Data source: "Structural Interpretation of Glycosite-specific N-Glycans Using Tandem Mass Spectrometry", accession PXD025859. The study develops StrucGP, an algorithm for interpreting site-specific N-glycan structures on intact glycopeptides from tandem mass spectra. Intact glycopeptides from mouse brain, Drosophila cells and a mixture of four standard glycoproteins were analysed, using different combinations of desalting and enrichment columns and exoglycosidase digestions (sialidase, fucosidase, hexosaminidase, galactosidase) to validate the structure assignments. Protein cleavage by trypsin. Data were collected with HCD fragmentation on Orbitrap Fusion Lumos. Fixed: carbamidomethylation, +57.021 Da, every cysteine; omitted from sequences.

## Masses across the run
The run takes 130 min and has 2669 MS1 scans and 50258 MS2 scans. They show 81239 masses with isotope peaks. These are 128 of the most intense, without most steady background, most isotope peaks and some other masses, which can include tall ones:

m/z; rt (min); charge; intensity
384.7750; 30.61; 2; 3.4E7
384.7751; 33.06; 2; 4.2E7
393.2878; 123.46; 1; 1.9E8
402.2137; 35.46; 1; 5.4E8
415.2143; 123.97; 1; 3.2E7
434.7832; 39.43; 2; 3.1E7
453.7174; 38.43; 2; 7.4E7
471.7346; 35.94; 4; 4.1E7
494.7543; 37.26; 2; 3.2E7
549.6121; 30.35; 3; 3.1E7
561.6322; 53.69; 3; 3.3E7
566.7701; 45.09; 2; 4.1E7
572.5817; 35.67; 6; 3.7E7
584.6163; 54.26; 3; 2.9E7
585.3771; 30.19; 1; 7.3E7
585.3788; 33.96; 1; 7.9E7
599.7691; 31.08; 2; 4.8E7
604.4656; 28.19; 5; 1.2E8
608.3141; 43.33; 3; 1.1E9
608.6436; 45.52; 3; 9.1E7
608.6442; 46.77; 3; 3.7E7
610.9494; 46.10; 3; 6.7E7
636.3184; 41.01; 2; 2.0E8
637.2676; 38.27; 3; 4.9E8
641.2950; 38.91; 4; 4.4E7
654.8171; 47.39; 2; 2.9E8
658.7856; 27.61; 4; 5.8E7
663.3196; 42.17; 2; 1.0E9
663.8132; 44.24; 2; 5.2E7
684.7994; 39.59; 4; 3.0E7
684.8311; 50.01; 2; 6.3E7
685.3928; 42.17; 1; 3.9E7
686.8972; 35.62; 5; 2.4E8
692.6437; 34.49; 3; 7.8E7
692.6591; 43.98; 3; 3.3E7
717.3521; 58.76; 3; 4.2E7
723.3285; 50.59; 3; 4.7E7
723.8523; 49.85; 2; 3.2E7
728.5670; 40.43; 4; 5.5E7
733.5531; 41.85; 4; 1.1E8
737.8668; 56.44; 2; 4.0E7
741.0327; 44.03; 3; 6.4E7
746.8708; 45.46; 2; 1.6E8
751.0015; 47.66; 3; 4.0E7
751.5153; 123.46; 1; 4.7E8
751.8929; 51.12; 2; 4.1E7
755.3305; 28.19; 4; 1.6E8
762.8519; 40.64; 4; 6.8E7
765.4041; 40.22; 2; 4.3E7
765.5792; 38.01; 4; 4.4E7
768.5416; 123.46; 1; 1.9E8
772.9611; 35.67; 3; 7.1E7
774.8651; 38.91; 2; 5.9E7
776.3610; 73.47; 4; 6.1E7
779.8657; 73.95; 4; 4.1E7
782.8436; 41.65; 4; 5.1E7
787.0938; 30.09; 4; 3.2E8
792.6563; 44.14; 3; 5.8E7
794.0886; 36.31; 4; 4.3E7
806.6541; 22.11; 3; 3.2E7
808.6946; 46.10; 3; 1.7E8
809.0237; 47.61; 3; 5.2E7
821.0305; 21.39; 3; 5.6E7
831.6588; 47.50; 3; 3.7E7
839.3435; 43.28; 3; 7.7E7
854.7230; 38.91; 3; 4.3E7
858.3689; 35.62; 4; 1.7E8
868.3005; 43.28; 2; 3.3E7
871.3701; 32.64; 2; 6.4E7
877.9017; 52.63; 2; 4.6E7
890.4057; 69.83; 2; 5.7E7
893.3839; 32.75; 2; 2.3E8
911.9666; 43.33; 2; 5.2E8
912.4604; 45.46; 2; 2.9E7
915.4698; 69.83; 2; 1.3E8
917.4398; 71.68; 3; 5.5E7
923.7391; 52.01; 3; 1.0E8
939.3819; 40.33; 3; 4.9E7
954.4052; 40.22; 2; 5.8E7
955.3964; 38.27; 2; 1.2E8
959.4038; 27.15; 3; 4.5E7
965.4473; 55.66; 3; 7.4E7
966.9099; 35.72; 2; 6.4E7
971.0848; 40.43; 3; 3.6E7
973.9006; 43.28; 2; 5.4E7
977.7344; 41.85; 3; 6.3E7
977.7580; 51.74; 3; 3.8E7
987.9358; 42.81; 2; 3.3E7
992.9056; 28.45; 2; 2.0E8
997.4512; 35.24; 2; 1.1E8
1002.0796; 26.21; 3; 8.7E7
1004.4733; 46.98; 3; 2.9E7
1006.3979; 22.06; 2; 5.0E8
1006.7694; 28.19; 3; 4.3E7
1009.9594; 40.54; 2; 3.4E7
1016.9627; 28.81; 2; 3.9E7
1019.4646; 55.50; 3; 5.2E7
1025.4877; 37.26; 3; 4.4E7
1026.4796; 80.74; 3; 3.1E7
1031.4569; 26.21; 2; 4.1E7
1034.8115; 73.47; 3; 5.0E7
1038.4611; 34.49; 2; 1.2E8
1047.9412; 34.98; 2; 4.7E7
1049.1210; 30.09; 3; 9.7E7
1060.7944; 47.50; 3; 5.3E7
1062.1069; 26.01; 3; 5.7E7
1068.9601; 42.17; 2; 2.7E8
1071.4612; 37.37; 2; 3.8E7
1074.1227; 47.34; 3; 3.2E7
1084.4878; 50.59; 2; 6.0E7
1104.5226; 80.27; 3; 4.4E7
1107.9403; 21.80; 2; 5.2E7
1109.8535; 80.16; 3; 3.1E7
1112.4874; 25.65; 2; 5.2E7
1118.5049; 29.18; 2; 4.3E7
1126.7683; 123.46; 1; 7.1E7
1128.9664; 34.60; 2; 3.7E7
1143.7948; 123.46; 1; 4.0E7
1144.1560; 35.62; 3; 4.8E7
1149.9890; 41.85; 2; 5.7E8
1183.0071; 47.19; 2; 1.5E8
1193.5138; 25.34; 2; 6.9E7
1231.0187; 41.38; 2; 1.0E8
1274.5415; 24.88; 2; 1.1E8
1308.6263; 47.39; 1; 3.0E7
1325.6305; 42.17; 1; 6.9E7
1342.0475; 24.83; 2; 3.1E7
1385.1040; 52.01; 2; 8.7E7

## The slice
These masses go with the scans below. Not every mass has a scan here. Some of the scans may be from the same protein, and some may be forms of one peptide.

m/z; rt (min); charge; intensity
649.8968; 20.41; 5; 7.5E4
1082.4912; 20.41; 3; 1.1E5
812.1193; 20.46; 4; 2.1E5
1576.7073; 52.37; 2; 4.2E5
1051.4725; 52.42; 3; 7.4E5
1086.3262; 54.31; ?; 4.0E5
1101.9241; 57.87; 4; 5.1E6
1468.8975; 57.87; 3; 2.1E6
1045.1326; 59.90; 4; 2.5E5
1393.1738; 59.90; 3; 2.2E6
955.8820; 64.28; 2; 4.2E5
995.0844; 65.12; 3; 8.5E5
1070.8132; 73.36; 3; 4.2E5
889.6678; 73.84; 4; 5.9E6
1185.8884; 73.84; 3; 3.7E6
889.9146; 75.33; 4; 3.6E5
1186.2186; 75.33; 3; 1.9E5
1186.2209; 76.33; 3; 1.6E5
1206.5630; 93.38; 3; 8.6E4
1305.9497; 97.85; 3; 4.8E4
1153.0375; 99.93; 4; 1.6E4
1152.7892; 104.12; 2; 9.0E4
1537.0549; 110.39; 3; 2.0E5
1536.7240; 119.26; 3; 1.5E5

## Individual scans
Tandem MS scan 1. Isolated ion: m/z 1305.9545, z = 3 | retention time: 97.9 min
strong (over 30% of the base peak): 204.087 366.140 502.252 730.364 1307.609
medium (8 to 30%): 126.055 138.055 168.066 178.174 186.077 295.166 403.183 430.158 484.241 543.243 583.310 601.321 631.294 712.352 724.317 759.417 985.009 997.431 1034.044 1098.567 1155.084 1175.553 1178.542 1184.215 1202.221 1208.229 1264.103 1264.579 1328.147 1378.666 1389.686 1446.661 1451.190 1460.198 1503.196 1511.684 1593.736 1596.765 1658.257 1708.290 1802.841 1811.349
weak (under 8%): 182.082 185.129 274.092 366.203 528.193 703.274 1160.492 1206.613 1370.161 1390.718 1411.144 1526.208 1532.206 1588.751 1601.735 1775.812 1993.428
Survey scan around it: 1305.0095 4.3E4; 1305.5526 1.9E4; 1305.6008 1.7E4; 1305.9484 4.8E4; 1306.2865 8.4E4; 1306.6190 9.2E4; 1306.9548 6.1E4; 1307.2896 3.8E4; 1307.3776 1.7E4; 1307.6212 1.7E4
Identified fragments:
182.082 → y1
295.166 → y2
366.203 → y3
724.317 → y6
997.431 → y8
1160.492 → y9
1593.736 → y27(2+)
1658.257 → y28(2+)
403.183 → b4
502.252 → b5
601.321 → b6
730.364 → b7
1175.553 → b11
1389.686 → b13
1034.044 → b19(2+)
1098.567 → b20(2+)
1328.147 → b24(2+)
1378.666 → b25(2+)
1460.198 → b26(2+)
1596.765 → b28(2+)
1775.812 → b31(2+)
1811.349 → b32(2+)
484.241 → b5-18
583.310 → b6-18
712.352 → b7-18
1370.161 → b25-17(2+)
1451.190 → b26-18(2+)
185.129 → int AL
430.158 → int DNEA
What it could be:
#1 VSDTVVEPYNATLSIHQLVENTDETYCIDNEALY (90%)
Source protein: Tubulin beta-3 chain (Tubb3, Q9ERD7) (or a close relative)

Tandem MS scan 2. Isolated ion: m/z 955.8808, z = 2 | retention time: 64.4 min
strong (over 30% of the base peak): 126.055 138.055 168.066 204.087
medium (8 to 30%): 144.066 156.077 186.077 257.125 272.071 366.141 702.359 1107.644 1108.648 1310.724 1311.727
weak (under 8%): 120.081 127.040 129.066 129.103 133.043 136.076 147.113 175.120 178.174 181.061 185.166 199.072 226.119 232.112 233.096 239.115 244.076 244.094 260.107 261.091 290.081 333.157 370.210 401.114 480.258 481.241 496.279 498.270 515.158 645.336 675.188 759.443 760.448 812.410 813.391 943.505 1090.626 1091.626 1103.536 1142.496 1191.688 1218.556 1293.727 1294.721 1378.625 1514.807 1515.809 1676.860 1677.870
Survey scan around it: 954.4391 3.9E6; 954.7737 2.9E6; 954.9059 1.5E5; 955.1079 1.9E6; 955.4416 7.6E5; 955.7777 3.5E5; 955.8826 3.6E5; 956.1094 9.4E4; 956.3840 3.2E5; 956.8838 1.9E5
Identified fragments:
156.077 → y1
257.125 → y2
370.210 → y3
498.270 → y4
645.336 → y5
702.359 → y6
943.505 → y8
1103.536 → y9
1218.556 → y10
290.081 → b2
239.115 → y2-18
480.258 → y4-18
481.241 → y4-17
812.410 → y7-18
813.391 → y7-17
272.071 → b2-18
401.114 → b3-18
515.158 → b4-18
675.188 → b5-18
120.081 → immonium F
133.043 → immonium C(cam)
What it could be:
#1 ECENCDCLQGFQLTH (90%)
Source protein: Tubulin beta-3 chain (Tubb3, Q9ERD7) (or a close relative)

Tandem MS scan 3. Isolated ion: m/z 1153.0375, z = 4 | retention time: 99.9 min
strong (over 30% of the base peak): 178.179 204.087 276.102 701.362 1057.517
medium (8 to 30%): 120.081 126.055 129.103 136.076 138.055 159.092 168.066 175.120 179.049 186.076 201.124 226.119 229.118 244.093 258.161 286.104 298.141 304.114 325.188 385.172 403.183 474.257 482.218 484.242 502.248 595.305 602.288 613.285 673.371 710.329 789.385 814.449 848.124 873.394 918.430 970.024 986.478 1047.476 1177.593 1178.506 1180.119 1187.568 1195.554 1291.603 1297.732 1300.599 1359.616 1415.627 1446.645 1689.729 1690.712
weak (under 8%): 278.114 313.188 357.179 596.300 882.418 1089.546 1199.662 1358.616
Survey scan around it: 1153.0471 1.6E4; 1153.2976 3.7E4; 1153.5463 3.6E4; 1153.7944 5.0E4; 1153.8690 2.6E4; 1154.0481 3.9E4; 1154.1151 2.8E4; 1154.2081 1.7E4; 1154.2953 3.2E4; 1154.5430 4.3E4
Identified fragments:
175.120 → y1
482.218 → y3
595.305 → y4
710.329 → y5
873.394 → y6
986.478 → y7
1057.517 → y8
1300.599 → y10
1415.627 → y11
403.183 → b4
502.248 → b5
385.172 → b4-18
484.242 → b5-18
474.257 → a5
286.104 → int SDT-18
304.114 → int SDT
120.081 → immonium F
136.076 → immonium Y
What it could be:
#1 VSDTVVEPYN(+0.98)ATLSIHQLVENTDETYCIDNEALYDICFR via the M+1 peak (55%)
#2 VSDTVVEPYNATLSIHQ(+0.98)LVENTDETYCIDNEALYDICFR via the M+1 peak (15%)
#3 VSDTVVEPYN(+0.98)ATLSIHQ(+0.98)LVENTDETYCIDNEALYDICFR (5%)
#4 VSDTVVEPYNATLSIHQ(+0.98)LVEN(+0.98)TDETYCIDNEALYDICFR (5%)
#5 another sequence or form (20%)
Source protein: Tubulin beta-3 chain (Tubb3, Q9ERD7) (or a close relative), if the peptide is right

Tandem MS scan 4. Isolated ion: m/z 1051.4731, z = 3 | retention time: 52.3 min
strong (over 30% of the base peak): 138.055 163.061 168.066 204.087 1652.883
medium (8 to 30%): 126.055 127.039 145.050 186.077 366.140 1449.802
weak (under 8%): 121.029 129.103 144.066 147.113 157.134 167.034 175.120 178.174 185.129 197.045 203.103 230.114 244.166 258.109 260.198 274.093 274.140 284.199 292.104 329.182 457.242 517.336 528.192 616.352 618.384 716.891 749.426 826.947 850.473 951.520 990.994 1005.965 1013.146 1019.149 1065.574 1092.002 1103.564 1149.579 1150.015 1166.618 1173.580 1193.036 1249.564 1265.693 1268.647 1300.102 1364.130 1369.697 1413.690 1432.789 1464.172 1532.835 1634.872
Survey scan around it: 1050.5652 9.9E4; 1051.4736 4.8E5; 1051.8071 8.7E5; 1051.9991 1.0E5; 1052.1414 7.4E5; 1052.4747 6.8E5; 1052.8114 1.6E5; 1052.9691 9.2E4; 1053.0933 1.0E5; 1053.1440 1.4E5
Identified fragments:
147.113 → y1
260.198 → y2
517.336 → y5
618.384 → y6
749.426 → y7
850.473 → y8
951.520 → y9
1065.574 → y10
1166.618 → y11
1265.693 → y12
185.129 → b2
284.199 → b3
129.103 → y1-18
1149.579 → y11-17
1173.580 → b12-17
157.134 → a2
138.055 → HexNAc fragment oxonium
144.066 → HexNAc fragment oxonium
168.066 → HexNAc-2H2O oxonium
186.077 → HexNAc-H2O oxonium
204.087 → HexNAc oxonium
366.140 → HexHexNAc oxonium
528.192 → Hex2HexNAc oxonium
826.947 → Y1(2+)
1449.802 → Y0
1652.883 → Y1
203.103 → int TT
What it could be:
#1 LAVTNTTMTGTVLK plus an N-glycan near 1703 Da; its composition is open (90%)
Source protein: Stromal interaction molecule 1 (Stim1, P70302)

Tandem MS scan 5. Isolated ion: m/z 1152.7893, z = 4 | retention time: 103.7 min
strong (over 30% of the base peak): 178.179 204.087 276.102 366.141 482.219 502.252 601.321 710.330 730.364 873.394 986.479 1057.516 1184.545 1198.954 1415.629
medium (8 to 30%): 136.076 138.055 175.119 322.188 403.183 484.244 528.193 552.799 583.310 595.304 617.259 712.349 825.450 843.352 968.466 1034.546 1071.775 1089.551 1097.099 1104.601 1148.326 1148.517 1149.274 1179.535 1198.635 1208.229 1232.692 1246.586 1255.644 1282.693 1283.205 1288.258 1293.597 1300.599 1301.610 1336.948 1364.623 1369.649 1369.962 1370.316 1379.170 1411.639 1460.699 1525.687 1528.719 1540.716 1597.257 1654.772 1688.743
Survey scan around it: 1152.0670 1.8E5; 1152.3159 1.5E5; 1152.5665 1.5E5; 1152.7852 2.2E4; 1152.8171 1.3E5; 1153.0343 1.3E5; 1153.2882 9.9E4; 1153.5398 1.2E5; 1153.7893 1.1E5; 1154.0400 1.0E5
Identified fragments:
175.119 → y1
322.188 → y2
482.219 → y3
595.304 → y4
710.330 → y5
873.394 → y6
986.479 → y7
1057.516 → y8
1300.599 → y10
1415.629 → y11
1528.719 → y12
1688.743 → y13
1293.597 → y32(3+)
403.183 → b4
502.252 → b5
601.321 → b6
730.364 → b7
1034.546 → b19(2+)
1379.170 → b25(2+)
1460.699 → b26(2+)
1540.716 → b27(2+)
1597.257 → b28(2+)
1654.772 → b29(2+)
968.466 → y7-18
484.244 → b5-18
583.310 → b6-18
712.349 → b7-18
136.076 → immonium Y
1301.610 → y10 isotope
What it could be:
#1 VSDTVVEPYNATLSIHQ(+0.98)LVENTDETYCIDNEALYDICFR (35%)
#2 VSDTVVEPYN(+0.98)ATLSIHQLVENTDETYCIDNEALYDICFR (30%)
#3 VSDTVVEPYNATLSIHQLVEN(+0.98)TDETYCIDNEALYDICFR (15%)
#4 another sequence or form (20%)
Source protein: Tubulin beta-3 chain (Tubb3, Q9ERD7) (or a close relative), if the peptide is right

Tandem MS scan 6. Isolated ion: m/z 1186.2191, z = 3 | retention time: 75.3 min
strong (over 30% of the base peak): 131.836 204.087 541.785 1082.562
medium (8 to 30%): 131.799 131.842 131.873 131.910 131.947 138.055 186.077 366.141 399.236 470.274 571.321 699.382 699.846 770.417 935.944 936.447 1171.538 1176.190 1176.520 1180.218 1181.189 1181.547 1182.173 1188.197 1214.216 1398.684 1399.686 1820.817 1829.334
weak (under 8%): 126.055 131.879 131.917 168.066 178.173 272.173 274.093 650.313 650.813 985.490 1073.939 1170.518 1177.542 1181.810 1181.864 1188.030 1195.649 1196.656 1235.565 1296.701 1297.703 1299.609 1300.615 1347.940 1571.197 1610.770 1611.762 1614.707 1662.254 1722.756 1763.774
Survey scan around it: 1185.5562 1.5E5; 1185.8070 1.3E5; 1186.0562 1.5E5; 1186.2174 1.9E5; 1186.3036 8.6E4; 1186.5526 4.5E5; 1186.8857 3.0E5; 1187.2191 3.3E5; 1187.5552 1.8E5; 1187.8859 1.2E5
Identified fragments: none
What it could be: unknown

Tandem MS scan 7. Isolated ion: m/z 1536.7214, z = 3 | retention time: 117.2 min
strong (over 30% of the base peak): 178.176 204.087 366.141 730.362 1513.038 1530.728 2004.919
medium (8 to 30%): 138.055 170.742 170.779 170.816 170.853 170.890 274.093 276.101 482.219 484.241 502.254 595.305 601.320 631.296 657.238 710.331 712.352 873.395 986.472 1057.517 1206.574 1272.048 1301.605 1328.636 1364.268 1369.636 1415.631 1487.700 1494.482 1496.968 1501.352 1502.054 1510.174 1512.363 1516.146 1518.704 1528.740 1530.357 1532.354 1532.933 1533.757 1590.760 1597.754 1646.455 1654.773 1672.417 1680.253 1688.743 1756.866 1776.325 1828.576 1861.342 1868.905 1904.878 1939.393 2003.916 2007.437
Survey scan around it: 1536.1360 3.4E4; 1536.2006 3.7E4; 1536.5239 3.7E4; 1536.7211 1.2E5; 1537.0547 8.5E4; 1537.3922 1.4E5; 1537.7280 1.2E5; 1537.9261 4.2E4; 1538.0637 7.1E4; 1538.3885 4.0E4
Identified fragments:
482.219 → y3
595.305 → y4
710.331 → y5
873.395 → y6
986.472 → y7
1057.517 → y8
1415.631 → y11
1688.743 → y13
1939.393 → y32(2+)
2003.916 → y33(2+)
502.254 → b5
601.320 → b6
730.362 → b7
484.241 → b5-18
712.352 → b7-18
What it could be:
#1 VSDTVVEPYNATLSIHQLVENTDETYCIDNEALYDICFR via the M+1 peak (80%)
#2 another sequence or form (20%)
Source protein: Tubulin beta-3 chain (Tubb3, Q9ERD7) (or a close relative), if the peptide is right

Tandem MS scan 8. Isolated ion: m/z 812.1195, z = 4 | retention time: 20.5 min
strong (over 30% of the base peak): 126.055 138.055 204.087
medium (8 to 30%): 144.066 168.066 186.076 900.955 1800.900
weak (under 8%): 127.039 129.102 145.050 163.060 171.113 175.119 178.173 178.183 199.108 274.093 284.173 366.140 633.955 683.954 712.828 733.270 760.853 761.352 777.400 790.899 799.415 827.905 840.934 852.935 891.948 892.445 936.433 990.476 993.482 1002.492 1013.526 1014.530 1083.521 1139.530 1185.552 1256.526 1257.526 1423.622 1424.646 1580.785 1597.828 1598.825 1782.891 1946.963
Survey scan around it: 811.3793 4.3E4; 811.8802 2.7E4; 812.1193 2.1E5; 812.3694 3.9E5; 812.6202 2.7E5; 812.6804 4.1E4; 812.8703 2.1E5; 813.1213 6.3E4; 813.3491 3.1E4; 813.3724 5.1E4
Identified fragments:
284.173 → y2
777.400 → y6
1013.526 → y8
129.102 → a2
138.055 → HexNAc fragment oxonium
144.066 → HexNAc fragment oxonium
168.066 → HexNAc-2H2O oxonium
186.076 → HexNAc-H2O oxonium
204.087 → HexNAc oxonium
366.140 → HexHexNAc oxonium
799.415 → Y0(2+)
900.955 → Y1(2+)
1002.492 → Y2(2+)
1083.521 → Y3(2+)
1597.828 → Y0
1800.900 → Y1
1946.963 → Y1+Fuc
1014.530 → y8 isotope
1598.825 → Y0 isotope
What it could be:
#1 VGNNTVHVHQEVHK with an N-glycan of about 1648 Da, composition not settled (90%)
Source protein: Dickkopf-related protein 3 (Dkk3, Q9QUN9)

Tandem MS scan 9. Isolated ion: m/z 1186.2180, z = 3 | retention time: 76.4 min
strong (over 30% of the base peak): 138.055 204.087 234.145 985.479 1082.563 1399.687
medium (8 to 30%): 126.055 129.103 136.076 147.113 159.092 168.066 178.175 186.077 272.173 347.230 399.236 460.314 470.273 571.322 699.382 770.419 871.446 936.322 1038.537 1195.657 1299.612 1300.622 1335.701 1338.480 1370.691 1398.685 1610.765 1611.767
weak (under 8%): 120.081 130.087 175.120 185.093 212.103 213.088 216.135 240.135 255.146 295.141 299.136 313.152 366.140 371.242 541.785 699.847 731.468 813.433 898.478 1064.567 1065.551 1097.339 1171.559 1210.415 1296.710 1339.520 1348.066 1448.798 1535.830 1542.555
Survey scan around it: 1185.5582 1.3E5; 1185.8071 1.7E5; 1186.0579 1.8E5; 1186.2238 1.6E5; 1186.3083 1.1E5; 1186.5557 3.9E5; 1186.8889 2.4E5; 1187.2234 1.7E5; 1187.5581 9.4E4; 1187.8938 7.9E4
Identified fragments:
147.113 → y1
234.145 → y2
347.230 → y3
460.314 → y4
731.468 → y7
1335.701 → y15
1097.339 → b8
1210.415 → b9
1338.480 → b10
1348.066 → b25(2+)
129.103 → y1-18
130.087 → y1-17
216.135 → y2-18
240.135 → b2-18
120.081 → immonium F
What it could be:
#1 KECEN(+0.98)CDCLQGFQLTHSLGGGTGSGMGTLLISK (75%)
#2 KECENCDCLQ(+0.98)GFQLTHSLGGGTGSGMGTLLISK (10%)
#3 another sequence or form (15%)
Source protein: Tubulin beta-3 chain (Tubb3, Q9ERD7) (or a close relative)

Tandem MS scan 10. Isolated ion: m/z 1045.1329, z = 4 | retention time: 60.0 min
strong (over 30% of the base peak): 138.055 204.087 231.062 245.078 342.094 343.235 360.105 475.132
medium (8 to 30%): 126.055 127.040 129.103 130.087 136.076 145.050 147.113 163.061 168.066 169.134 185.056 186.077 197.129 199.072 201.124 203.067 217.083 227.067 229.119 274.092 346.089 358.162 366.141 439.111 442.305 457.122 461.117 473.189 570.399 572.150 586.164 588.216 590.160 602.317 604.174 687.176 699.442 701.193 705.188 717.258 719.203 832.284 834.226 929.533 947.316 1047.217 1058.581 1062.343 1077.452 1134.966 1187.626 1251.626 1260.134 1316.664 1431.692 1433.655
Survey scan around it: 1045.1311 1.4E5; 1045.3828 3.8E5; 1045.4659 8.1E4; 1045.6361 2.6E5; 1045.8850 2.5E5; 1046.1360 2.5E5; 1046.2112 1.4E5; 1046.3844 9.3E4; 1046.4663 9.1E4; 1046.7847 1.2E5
Identified fragments:
147.113 → y1
343.235 → y3
442.305 → y4
570.399 → y5
699.442 → y6
929.533 → y8
1058.581 → y9
1187.626 → y10
1316.664 → y11
1431.692 → y12
1077.452 → y18(2+)
1134.966 → y19(2+)
229.119 → b2
358.162 → b3
473.189 → b4
588.216 → b5
717.258 → b6
832.284 → b7
947.316 → b8
1062.343 → b9
129.103 → y1-18
130.087 → y1-17
201.124 → a2
342.094 → int DED-18
346.089 → int DDD
360.105 → int DED
461.117 → int DDDD
475.132 → int DEDD
What it could be:
#1 LDEDDEDDDEDDEDDEDDDDDDFDEEETEEKVPVK (99%)
Source protein: Nucleophosmin (Npm1, Q61937)

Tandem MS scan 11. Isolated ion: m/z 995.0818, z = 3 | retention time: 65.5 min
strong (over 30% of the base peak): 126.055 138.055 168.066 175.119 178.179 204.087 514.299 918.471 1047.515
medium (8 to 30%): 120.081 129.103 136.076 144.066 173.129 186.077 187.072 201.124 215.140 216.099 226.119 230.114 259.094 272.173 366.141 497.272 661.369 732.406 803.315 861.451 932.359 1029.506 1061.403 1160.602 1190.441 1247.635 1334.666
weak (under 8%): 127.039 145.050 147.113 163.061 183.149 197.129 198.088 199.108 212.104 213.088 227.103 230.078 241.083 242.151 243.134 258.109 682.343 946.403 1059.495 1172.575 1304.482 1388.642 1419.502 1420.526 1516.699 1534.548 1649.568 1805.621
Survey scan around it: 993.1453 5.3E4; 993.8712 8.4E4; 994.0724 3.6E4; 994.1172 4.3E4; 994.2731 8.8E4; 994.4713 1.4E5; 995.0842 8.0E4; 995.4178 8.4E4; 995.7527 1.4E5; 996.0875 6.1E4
Identified fragments:
175.119 → y1
514.299 → y4
661.369 → y5
732.406 → y6
861.451 → y7
918.471 → y8
1047.515 → y9
1160.602 → y10
1247.635 → y11
1334.666 → y12
187.072 → b2
803.315 → b7
932.359 → b8
1061.403 → b9
1190.441 → b10
1304.482 → b11
1419.502 → b12
1534.548 → b13
1649.568 → b14
497.272 → y4-17
1029.506 → y9-18
1805.621 → b16-18
173.129 → int SL-28
201.124 → int SL
215.140 → int LE-28
230.078 → int ND
241.083 → int EE-18
243.134 → int LE
258.109 → int GEA
259.094 → int EE
120.081 → immonium F
What it could be:
#1 ADDSREEEEENDDDSSLEGEAFPLER (99%)
Source protein: Striatin-interacting protein 1 (Strip1, Q8C079)

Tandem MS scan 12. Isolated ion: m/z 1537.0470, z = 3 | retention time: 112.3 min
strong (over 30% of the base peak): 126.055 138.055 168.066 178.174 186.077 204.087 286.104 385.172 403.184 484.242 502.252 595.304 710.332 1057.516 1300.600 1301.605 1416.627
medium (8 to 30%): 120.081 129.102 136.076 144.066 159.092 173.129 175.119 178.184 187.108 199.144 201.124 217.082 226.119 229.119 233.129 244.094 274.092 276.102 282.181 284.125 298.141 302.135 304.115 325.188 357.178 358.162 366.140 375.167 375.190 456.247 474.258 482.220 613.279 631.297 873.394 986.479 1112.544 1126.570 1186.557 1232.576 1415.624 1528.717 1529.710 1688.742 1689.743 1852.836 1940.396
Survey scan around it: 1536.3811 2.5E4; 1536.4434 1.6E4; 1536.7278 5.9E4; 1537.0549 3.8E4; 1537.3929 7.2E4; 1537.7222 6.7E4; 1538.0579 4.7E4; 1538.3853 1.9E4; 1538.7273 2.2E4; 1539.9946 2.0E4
Identified fragments:
175.119 → y1
482.220 → y3
595.304 → y4
710.332 → y5
873.394 → y6
986.479 → y7
1057.516 → y8
1186.557 → y9
1300.600 → y10
1415.624 → y11
1528.717 → y12
1688.742 → y13
187.108 → b2
302.135 → b3
403.184 → b4
502.252 → b5
284.125 → b3-18
385.172 → b4-18
484.242 → b5-18
375.190 → a4
474.258 → a5
286.104 → int SDT-18
304.115 → int SDT
456.247 → int LVEN
120.081 → immonium F
136.076 → immonium Y
1301.605 → y10 isotope
1416.627 → y11 isotope
1529.710 → y12 isotope
1689.743 → y13 isotope
What it could be:
#1 VSDTVVEPYN(+0.98)ATLSIHQ(+0.98)LVENTDETYCIDNEALYDICFR (25%)
#2 VSDTVVEPYNATLSIHQ(+0.98)LVEN(+0.98)TDETYCIDNEALYDICFR (25%)
#3 VSDTVVEPYN(+0.98)ATLSIHQLVEN(+0.98)TDETYCIDNEALYDICFR (20%)
#4 VSDTVVEPYNATLSIHQ(+0.98)LVENTDETYCIDNEALYDICFR via the M+1 peak (10%)
#5 another sequence or form (20%)
Source protein: Tubulin beta-3 chain (Tubb3, Q9ERD7) (or a close relative), if the peptide is right

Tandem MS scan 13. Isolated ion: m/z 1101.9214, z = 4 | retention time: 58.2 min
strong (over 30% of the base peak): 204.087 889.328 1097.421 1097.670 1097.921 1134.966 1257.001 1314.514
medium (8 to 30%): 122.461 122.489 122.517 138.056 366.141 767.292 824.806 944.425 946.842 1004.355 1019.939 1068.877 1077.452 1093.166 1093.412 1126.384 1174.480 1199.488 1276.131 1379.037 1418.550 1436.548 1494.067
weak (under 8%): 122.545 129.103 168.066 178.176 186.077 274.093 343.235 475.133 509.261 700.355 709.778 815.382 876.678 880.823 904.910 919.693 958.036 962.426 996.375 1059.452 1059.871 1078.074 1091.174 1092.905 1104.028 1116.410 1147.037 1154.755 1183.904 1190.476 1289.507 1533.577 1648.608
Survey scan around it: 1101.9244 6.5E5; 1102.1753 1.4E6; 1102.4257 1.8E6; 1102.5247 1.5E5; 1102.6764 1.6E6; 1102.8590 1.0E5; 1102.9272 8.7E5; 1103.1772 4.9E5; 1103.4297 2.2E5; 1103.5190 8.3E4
Against scan 10, this peptide measures about 227.15 Da heavier. Recurring here: that scan's y3, y18(2+) and y19(2+). Shifted by that mass: that scan's b4 to 700.355 (b6 here), b5 to 815.382 (b7 here), b6 to 944.425 (b8 here), b7 to 1059.452 (b9 here), b8 to 1174.480 (b10 here).
Identified fragments:
343.235 → y3
904.910 → y15(2+)
962.426 → y16(2+)
1019.939 → y17(2+)
1077.452 → y18(2+)
1134.966 → y19(2+)
1199.488 → y20(2+)
1257.001 → y21(2+)
1314.514 → y22(2+)
876.678 → y22(3+)
1379.037 → y23(2+)
919.693 → y23(3+)
1436.548 → y24(2+)
958.036 → y24(3+)
1494.067 → y25(2+)
996.375 → y25(3+)
700.355 → b6
815.382 → b7
944.425 → b8
1059.452 → b9
1174.480 → b10
1289.507 → b11
1418.550 → b12
709.778 → b12(2+)
1533.577 → b13
767.292 → b13(2+)
1648.608 → b14
824.806 → b14(2+)
889.328 → b15(2+)
946.842 → b16(2+)
1004.355 → b17(2+)
1068.877 → b18(2+)
1126.384 → b19(2+)
1183.904 → b20(2+)
129.103 → y1-18
1190.476 → y20-18(2+)
1059.871 → b18-18(2+)
1097.421 → precursor-18(4+)
1097.670 → precursor-17(4+)
475.133 → int DEDD
1097.921 → precursor-17(4+) isotope
What it could be:
#1 VKLDEDDEDDDEDDEDDEDDDDDDFDEEETEEKVPVK (99%)
Source protein: Nucleophosmin (Npm1, Q61937)

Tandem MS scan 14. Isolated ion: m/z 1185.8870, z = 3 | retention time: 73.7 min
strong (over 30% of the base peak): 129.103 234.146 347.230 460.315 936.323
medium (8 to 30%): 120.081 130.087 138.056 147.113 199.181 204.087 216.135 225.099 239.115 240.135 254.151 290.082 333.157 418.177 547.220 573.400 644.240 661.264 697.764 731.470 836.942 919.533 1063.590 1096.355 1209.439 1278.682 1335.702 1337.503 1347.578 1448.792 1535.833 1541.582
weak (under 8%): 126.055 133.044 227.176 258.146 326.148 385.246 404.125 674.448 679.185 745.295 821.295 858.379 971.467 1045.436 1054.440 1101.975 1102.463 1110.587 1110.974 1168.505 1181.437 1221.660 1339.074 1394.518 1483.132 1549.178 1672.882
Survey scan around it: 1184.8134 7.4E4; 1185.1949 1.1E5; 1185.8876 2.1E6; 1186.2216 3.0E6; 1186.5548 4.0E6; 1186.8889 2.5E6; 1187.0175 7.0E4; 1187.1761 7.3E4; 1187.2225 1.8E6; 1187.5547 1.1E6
Identified fragments:
147.113 → y1
234.146 → y2
347.230 → y3
460.315 → y4
573.400 → y5
674.448 → y6
731.470 → y7
919.533 → y9
1063.590 → y11
1221.660 → y13
1278.682 → y14
1335.702 → y15
1448.792 → y16
1672.882 → y18
836.942 → y18(2+)
258.146 → b2
418.177 → b3
547.220 → b4
661.264 → b5
821.295 → b6
936.323 → b7
1096.355 → b8
1209.439 → b9
1337.503 → b10
1394.518 → b11
697.764 → b11(2+)
1541.582 → b12
1054.440 → b17(2+)
1110.974 → b18(2+)
1347.578 → b25(2+)
129.103 → y1-18
130.087 → y1-17
216.135 → y2-18
240.135 → b2-18
644.240 → b5-17
1045.436 → b17-18(2+)
1101.975 → b18-18(2+)
1102.463 → b18-17(2+)
1339.074 → b25-17(2+)
1483.132 → b28-18(2+)
1181.437 → a9
199.181 → int LL-28
225.099 → int HS
227.176 → int LL
239.115 → int TH
290.082 → int EC
326.148 → int THS
333.157 → int QGF
385.246 → int GTLL
404.125 → int CEN
120.081 → immonium F
133.044 → immonium C(cam)
What it could be:
#1 KECENCDCLQGFQLTHSLGGGTGSGMGTLLISK (99%)
Source protein: Tubulin beta-3 chain (Tubb3, Q9ERD7) (or a close relative)

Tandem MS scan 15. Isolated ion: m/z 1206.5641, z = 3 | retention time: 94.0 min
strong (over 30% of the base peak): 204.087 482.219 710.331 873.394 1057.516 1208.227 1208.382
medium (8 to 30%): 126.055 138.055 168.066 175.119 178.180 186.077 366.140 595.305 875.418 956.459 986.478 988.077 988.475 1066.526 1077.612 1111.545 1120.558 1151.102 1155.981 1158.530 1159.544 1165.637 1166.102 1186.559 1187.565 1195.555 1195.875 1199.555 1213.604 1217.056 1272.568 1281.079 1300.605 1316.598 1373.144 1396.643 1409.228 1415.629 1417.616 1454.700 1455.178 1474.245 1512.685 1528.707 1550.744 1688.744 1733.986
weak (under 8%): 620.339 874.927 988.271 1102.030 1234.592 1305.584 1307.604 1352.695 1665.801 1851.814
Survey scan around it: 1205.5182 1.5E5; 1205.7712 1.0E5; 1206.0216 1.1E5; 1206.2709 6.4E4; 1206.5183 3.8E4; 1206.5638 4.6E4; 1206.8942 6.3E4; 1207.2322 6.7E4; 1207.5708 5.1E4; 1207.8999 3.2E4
Identified fragments:
175.119 → y1
482.219 → y3
595.305 → y4
710.331 → y5
873.394 → y6
986.478 → y7
1057.516 → y8
1186.559 → y9
1300.605 → y10
1415.629 → y11
1528.707 → y12
1688.744 → y13
1851.814 → y14
1077.612 → b10
1665.801 → b15
1102.030 → b19(2+)
1159.544 → b20(2+)
1281.079 → b22(2+)
1316.598 → b23(2+)
1373.144 → b24(2+)
874.927 → b16-18(2+)
875.418 → b16-17(2+)
956.459 → b17-18(2+)
1272.568 → b22-17(2+)
1307.604 → b23-18(2+)
1187.565 → y9 isotope
What it could be:
#1 NATLSIHQLVENTDETYCIDNEALYDICFR (99%)
Source protein: Tubulin beta-3 chain (Tubb3, Q9ERD7) (or a close relative)

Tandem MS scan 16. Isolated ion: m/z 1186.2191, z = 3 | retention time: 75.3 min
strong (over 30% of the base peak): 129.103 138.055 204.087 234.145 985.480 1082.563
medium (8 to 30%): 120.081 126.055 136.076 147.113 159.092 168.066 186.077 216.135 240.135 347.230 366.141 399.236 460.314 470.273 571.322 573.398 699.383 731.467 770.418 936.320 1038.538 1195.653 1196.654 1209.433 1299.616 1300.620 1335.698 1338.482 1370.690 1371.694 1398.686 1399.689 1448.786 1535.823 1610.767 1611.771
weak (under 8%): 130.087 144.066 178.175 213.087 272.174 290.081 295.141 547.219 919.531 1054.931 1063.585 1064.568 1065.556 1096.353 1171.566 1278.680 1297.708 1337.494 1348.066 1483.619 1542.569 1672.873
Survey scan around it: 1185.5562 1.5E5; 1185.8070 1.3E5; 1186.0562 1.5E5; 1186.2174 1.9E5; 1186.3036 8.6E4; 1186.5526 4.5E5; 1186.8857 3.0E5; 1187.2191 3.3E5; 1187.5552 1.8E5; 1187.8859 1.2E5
Relative to scan 14, this peptide measures about 1.00 Da heavier. The peaks in common include that scan's y5, y7, y9, y11, y14, y15, y16 and y18. Moved by the same mass, divided by the ion's charge: scan 14's b10 to 1338.482, b12 to 1542.569, b17(2+) to 1054.931, b25(2+) to 1348.066.
Identified fragments:
147.113 → y1
234.145 → y2
347.230 → y3
460.314 → y4
573.398 → y5
731.467 → y7
919.531 → y9
1063.585 → y11
1278.680 → y14
1335.698 → y15
1448.786 → y16
1535.823 → y17
1672.873 → y18
547.219 → b4
936.320 → b7
1096.353 → b8
1209.433 → b9
1338.482 → b10
1542.569 → b12
1054.931 → b17(2+)
1348.066 → b25(2+)
129.103 → y1-18
130.087 → y1-17
216.135 → y2-18
240.135 → b2-18
1483.619 → b28-18(2+)
120.081 → immonium F
What it could be:
#1 KECENCDCLQ(+0.98)GFQLTHSLGGGTGSGMGTLLISK (85%)
#2 KECENCDCLQGFQ(+0.98)LTHSLGGGTGSGMGTLLISK (5%)
Source protein: Tubulin beta-3 chain (Tubb3, Q9ERD7) (or a close relative)

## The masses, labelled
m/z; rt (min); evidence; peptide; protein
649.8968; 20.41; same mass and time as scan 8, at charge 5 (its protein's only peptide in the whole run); VGNNTVHVHQEVHK carrying about 1648 Da of N-glycan of unsettled composition; Dkk3 (rests on one peptide)
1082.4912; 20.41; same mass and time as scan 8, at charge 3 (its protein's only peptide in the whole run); VGNNTVHVHQEVHK with an N-glycan of about 1648 Da, composition not settled; Dkk3 (rests on one peptide)
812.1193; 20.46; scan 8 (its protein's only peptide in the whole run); VGNNTVHVHQEVHK with an N-glycan of about 1648 Da, composition not settled; Dkk3 (rests on one peptide)
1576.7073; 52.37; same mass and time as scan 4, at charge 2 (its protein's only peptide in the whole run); LAVTNTTMTGTVLK, glycosylated (about 1703 Da of glycan, composition uncertain); Stim1 (rests on one peptide)
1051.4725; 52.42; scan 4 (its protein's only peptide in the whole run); LAVTNTTMTGTVLK with an N-glycan of about 1703 Da, composition not settled; Stim1 (rests on one peptide)
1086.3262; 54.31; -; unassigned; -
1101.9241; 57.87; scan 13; VKLDEDDEDDDEDDEDDEDDDDDDFDEEETEEKVPVK; Npm1
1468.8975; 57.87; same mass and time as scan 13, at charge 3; VKLDEDDEDDDEDDEDDEDDDDDDFDEEETEEKVPVK; Npm1
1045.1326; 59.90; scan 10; LDEDDEDDDEDDEDDEDDDDDDFDEEETEEKVPVK; Npm1
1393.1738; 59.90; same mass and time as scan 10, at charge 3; LDEDDEDDDEDDEDDEDDDDDDFDEEETEEKVPVK; Npm1
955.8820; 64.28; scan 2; ECENCDCLQGFQLTH; Tubb3 (or a close relative)
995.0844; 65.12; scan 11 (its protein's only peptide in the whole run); ADDSREEEEENDDDSSLEGEAFPLER; Strip1 (rests on one peptide)
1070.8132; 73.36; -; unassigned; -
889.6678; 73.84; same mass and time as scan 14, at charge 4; KECENCDCLQGFQLTHSLGGGTGSGMGTLLISK; Tubb3 (or a close relative)
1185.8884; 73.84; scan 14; KECENCDCLQGFQLTHSLGGGTGSGMGTLLISK; Tubb3 (or a close relative)
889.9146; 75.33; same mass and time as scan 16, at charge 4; KECENCDCLQ(+0.98)GFQLTHSLGGGTGSGMGTLLISK (site uncertain); Tubb3 (or a close relative)
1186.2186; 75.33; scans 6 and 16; KECENCDCLQ(+0.98)GFQLTHSLGGGTGSGMGTLLISK (site uncertain); Tubb3 (or a close relative)
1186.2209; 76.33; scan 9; KECEN(+0.98)CDCLQGFQLTHSLGGGTGSGMGTLLISK (site uncertain); Tubb3 (or a close relative)
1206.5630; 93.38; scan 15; NATLSIHQLVENTDETYCIDNEALYDICFR; Tubb3 (or a close relative)
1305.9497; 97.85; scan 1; VSDTVVEPYNATLSIHQLVENTDETYCIDNEALY; Tubb3 (or a close relative)
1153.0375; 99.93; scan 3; VSDTVVEPYN(+0.98)ATLSIHQLVENTDETYCIDNEALYDICFR via the M+1 peak (uncertain); Tubb3 (or a close relative), if the peptide is right
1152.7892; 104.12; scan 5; VSDTVVEPYNATLSIHQ(+0.98)LVENTDETYCIDNEALYDICFR (only a guess); Tubb3 (or a close relative), if the peptide is right
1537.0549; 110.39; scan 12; VSDTVVEPYN(+0.98)ATLSIHQ(+0.98)LVENTDETYCIDNEALYDICFR (only a guess); Tubb3 (or a close relative), if the peptide is right
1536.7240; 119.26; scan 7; VSDTVVEPYNATLSIHQLVENTDETYCIDNEALYDICFR via the M+1 peak (uncertain); Tubb3 (or a close relative), if the peptide is right

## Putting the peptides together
- Scans 1, 2, 9, 14, 15 and 16: 4 peptides of Tubulin beta-3 chain (Tubb3, Q9ERD7). These scans cover residues 122-154 and 175-213 of its 450 residues. Each could also come from a close relative. Scans 3, 5, 7 and 12 may belong here too.
- Scans 10 and 13: 2 peptides of Nucleophosmin (Npm1, Q61937). These scans cover residues 156-192 of its 292 residues.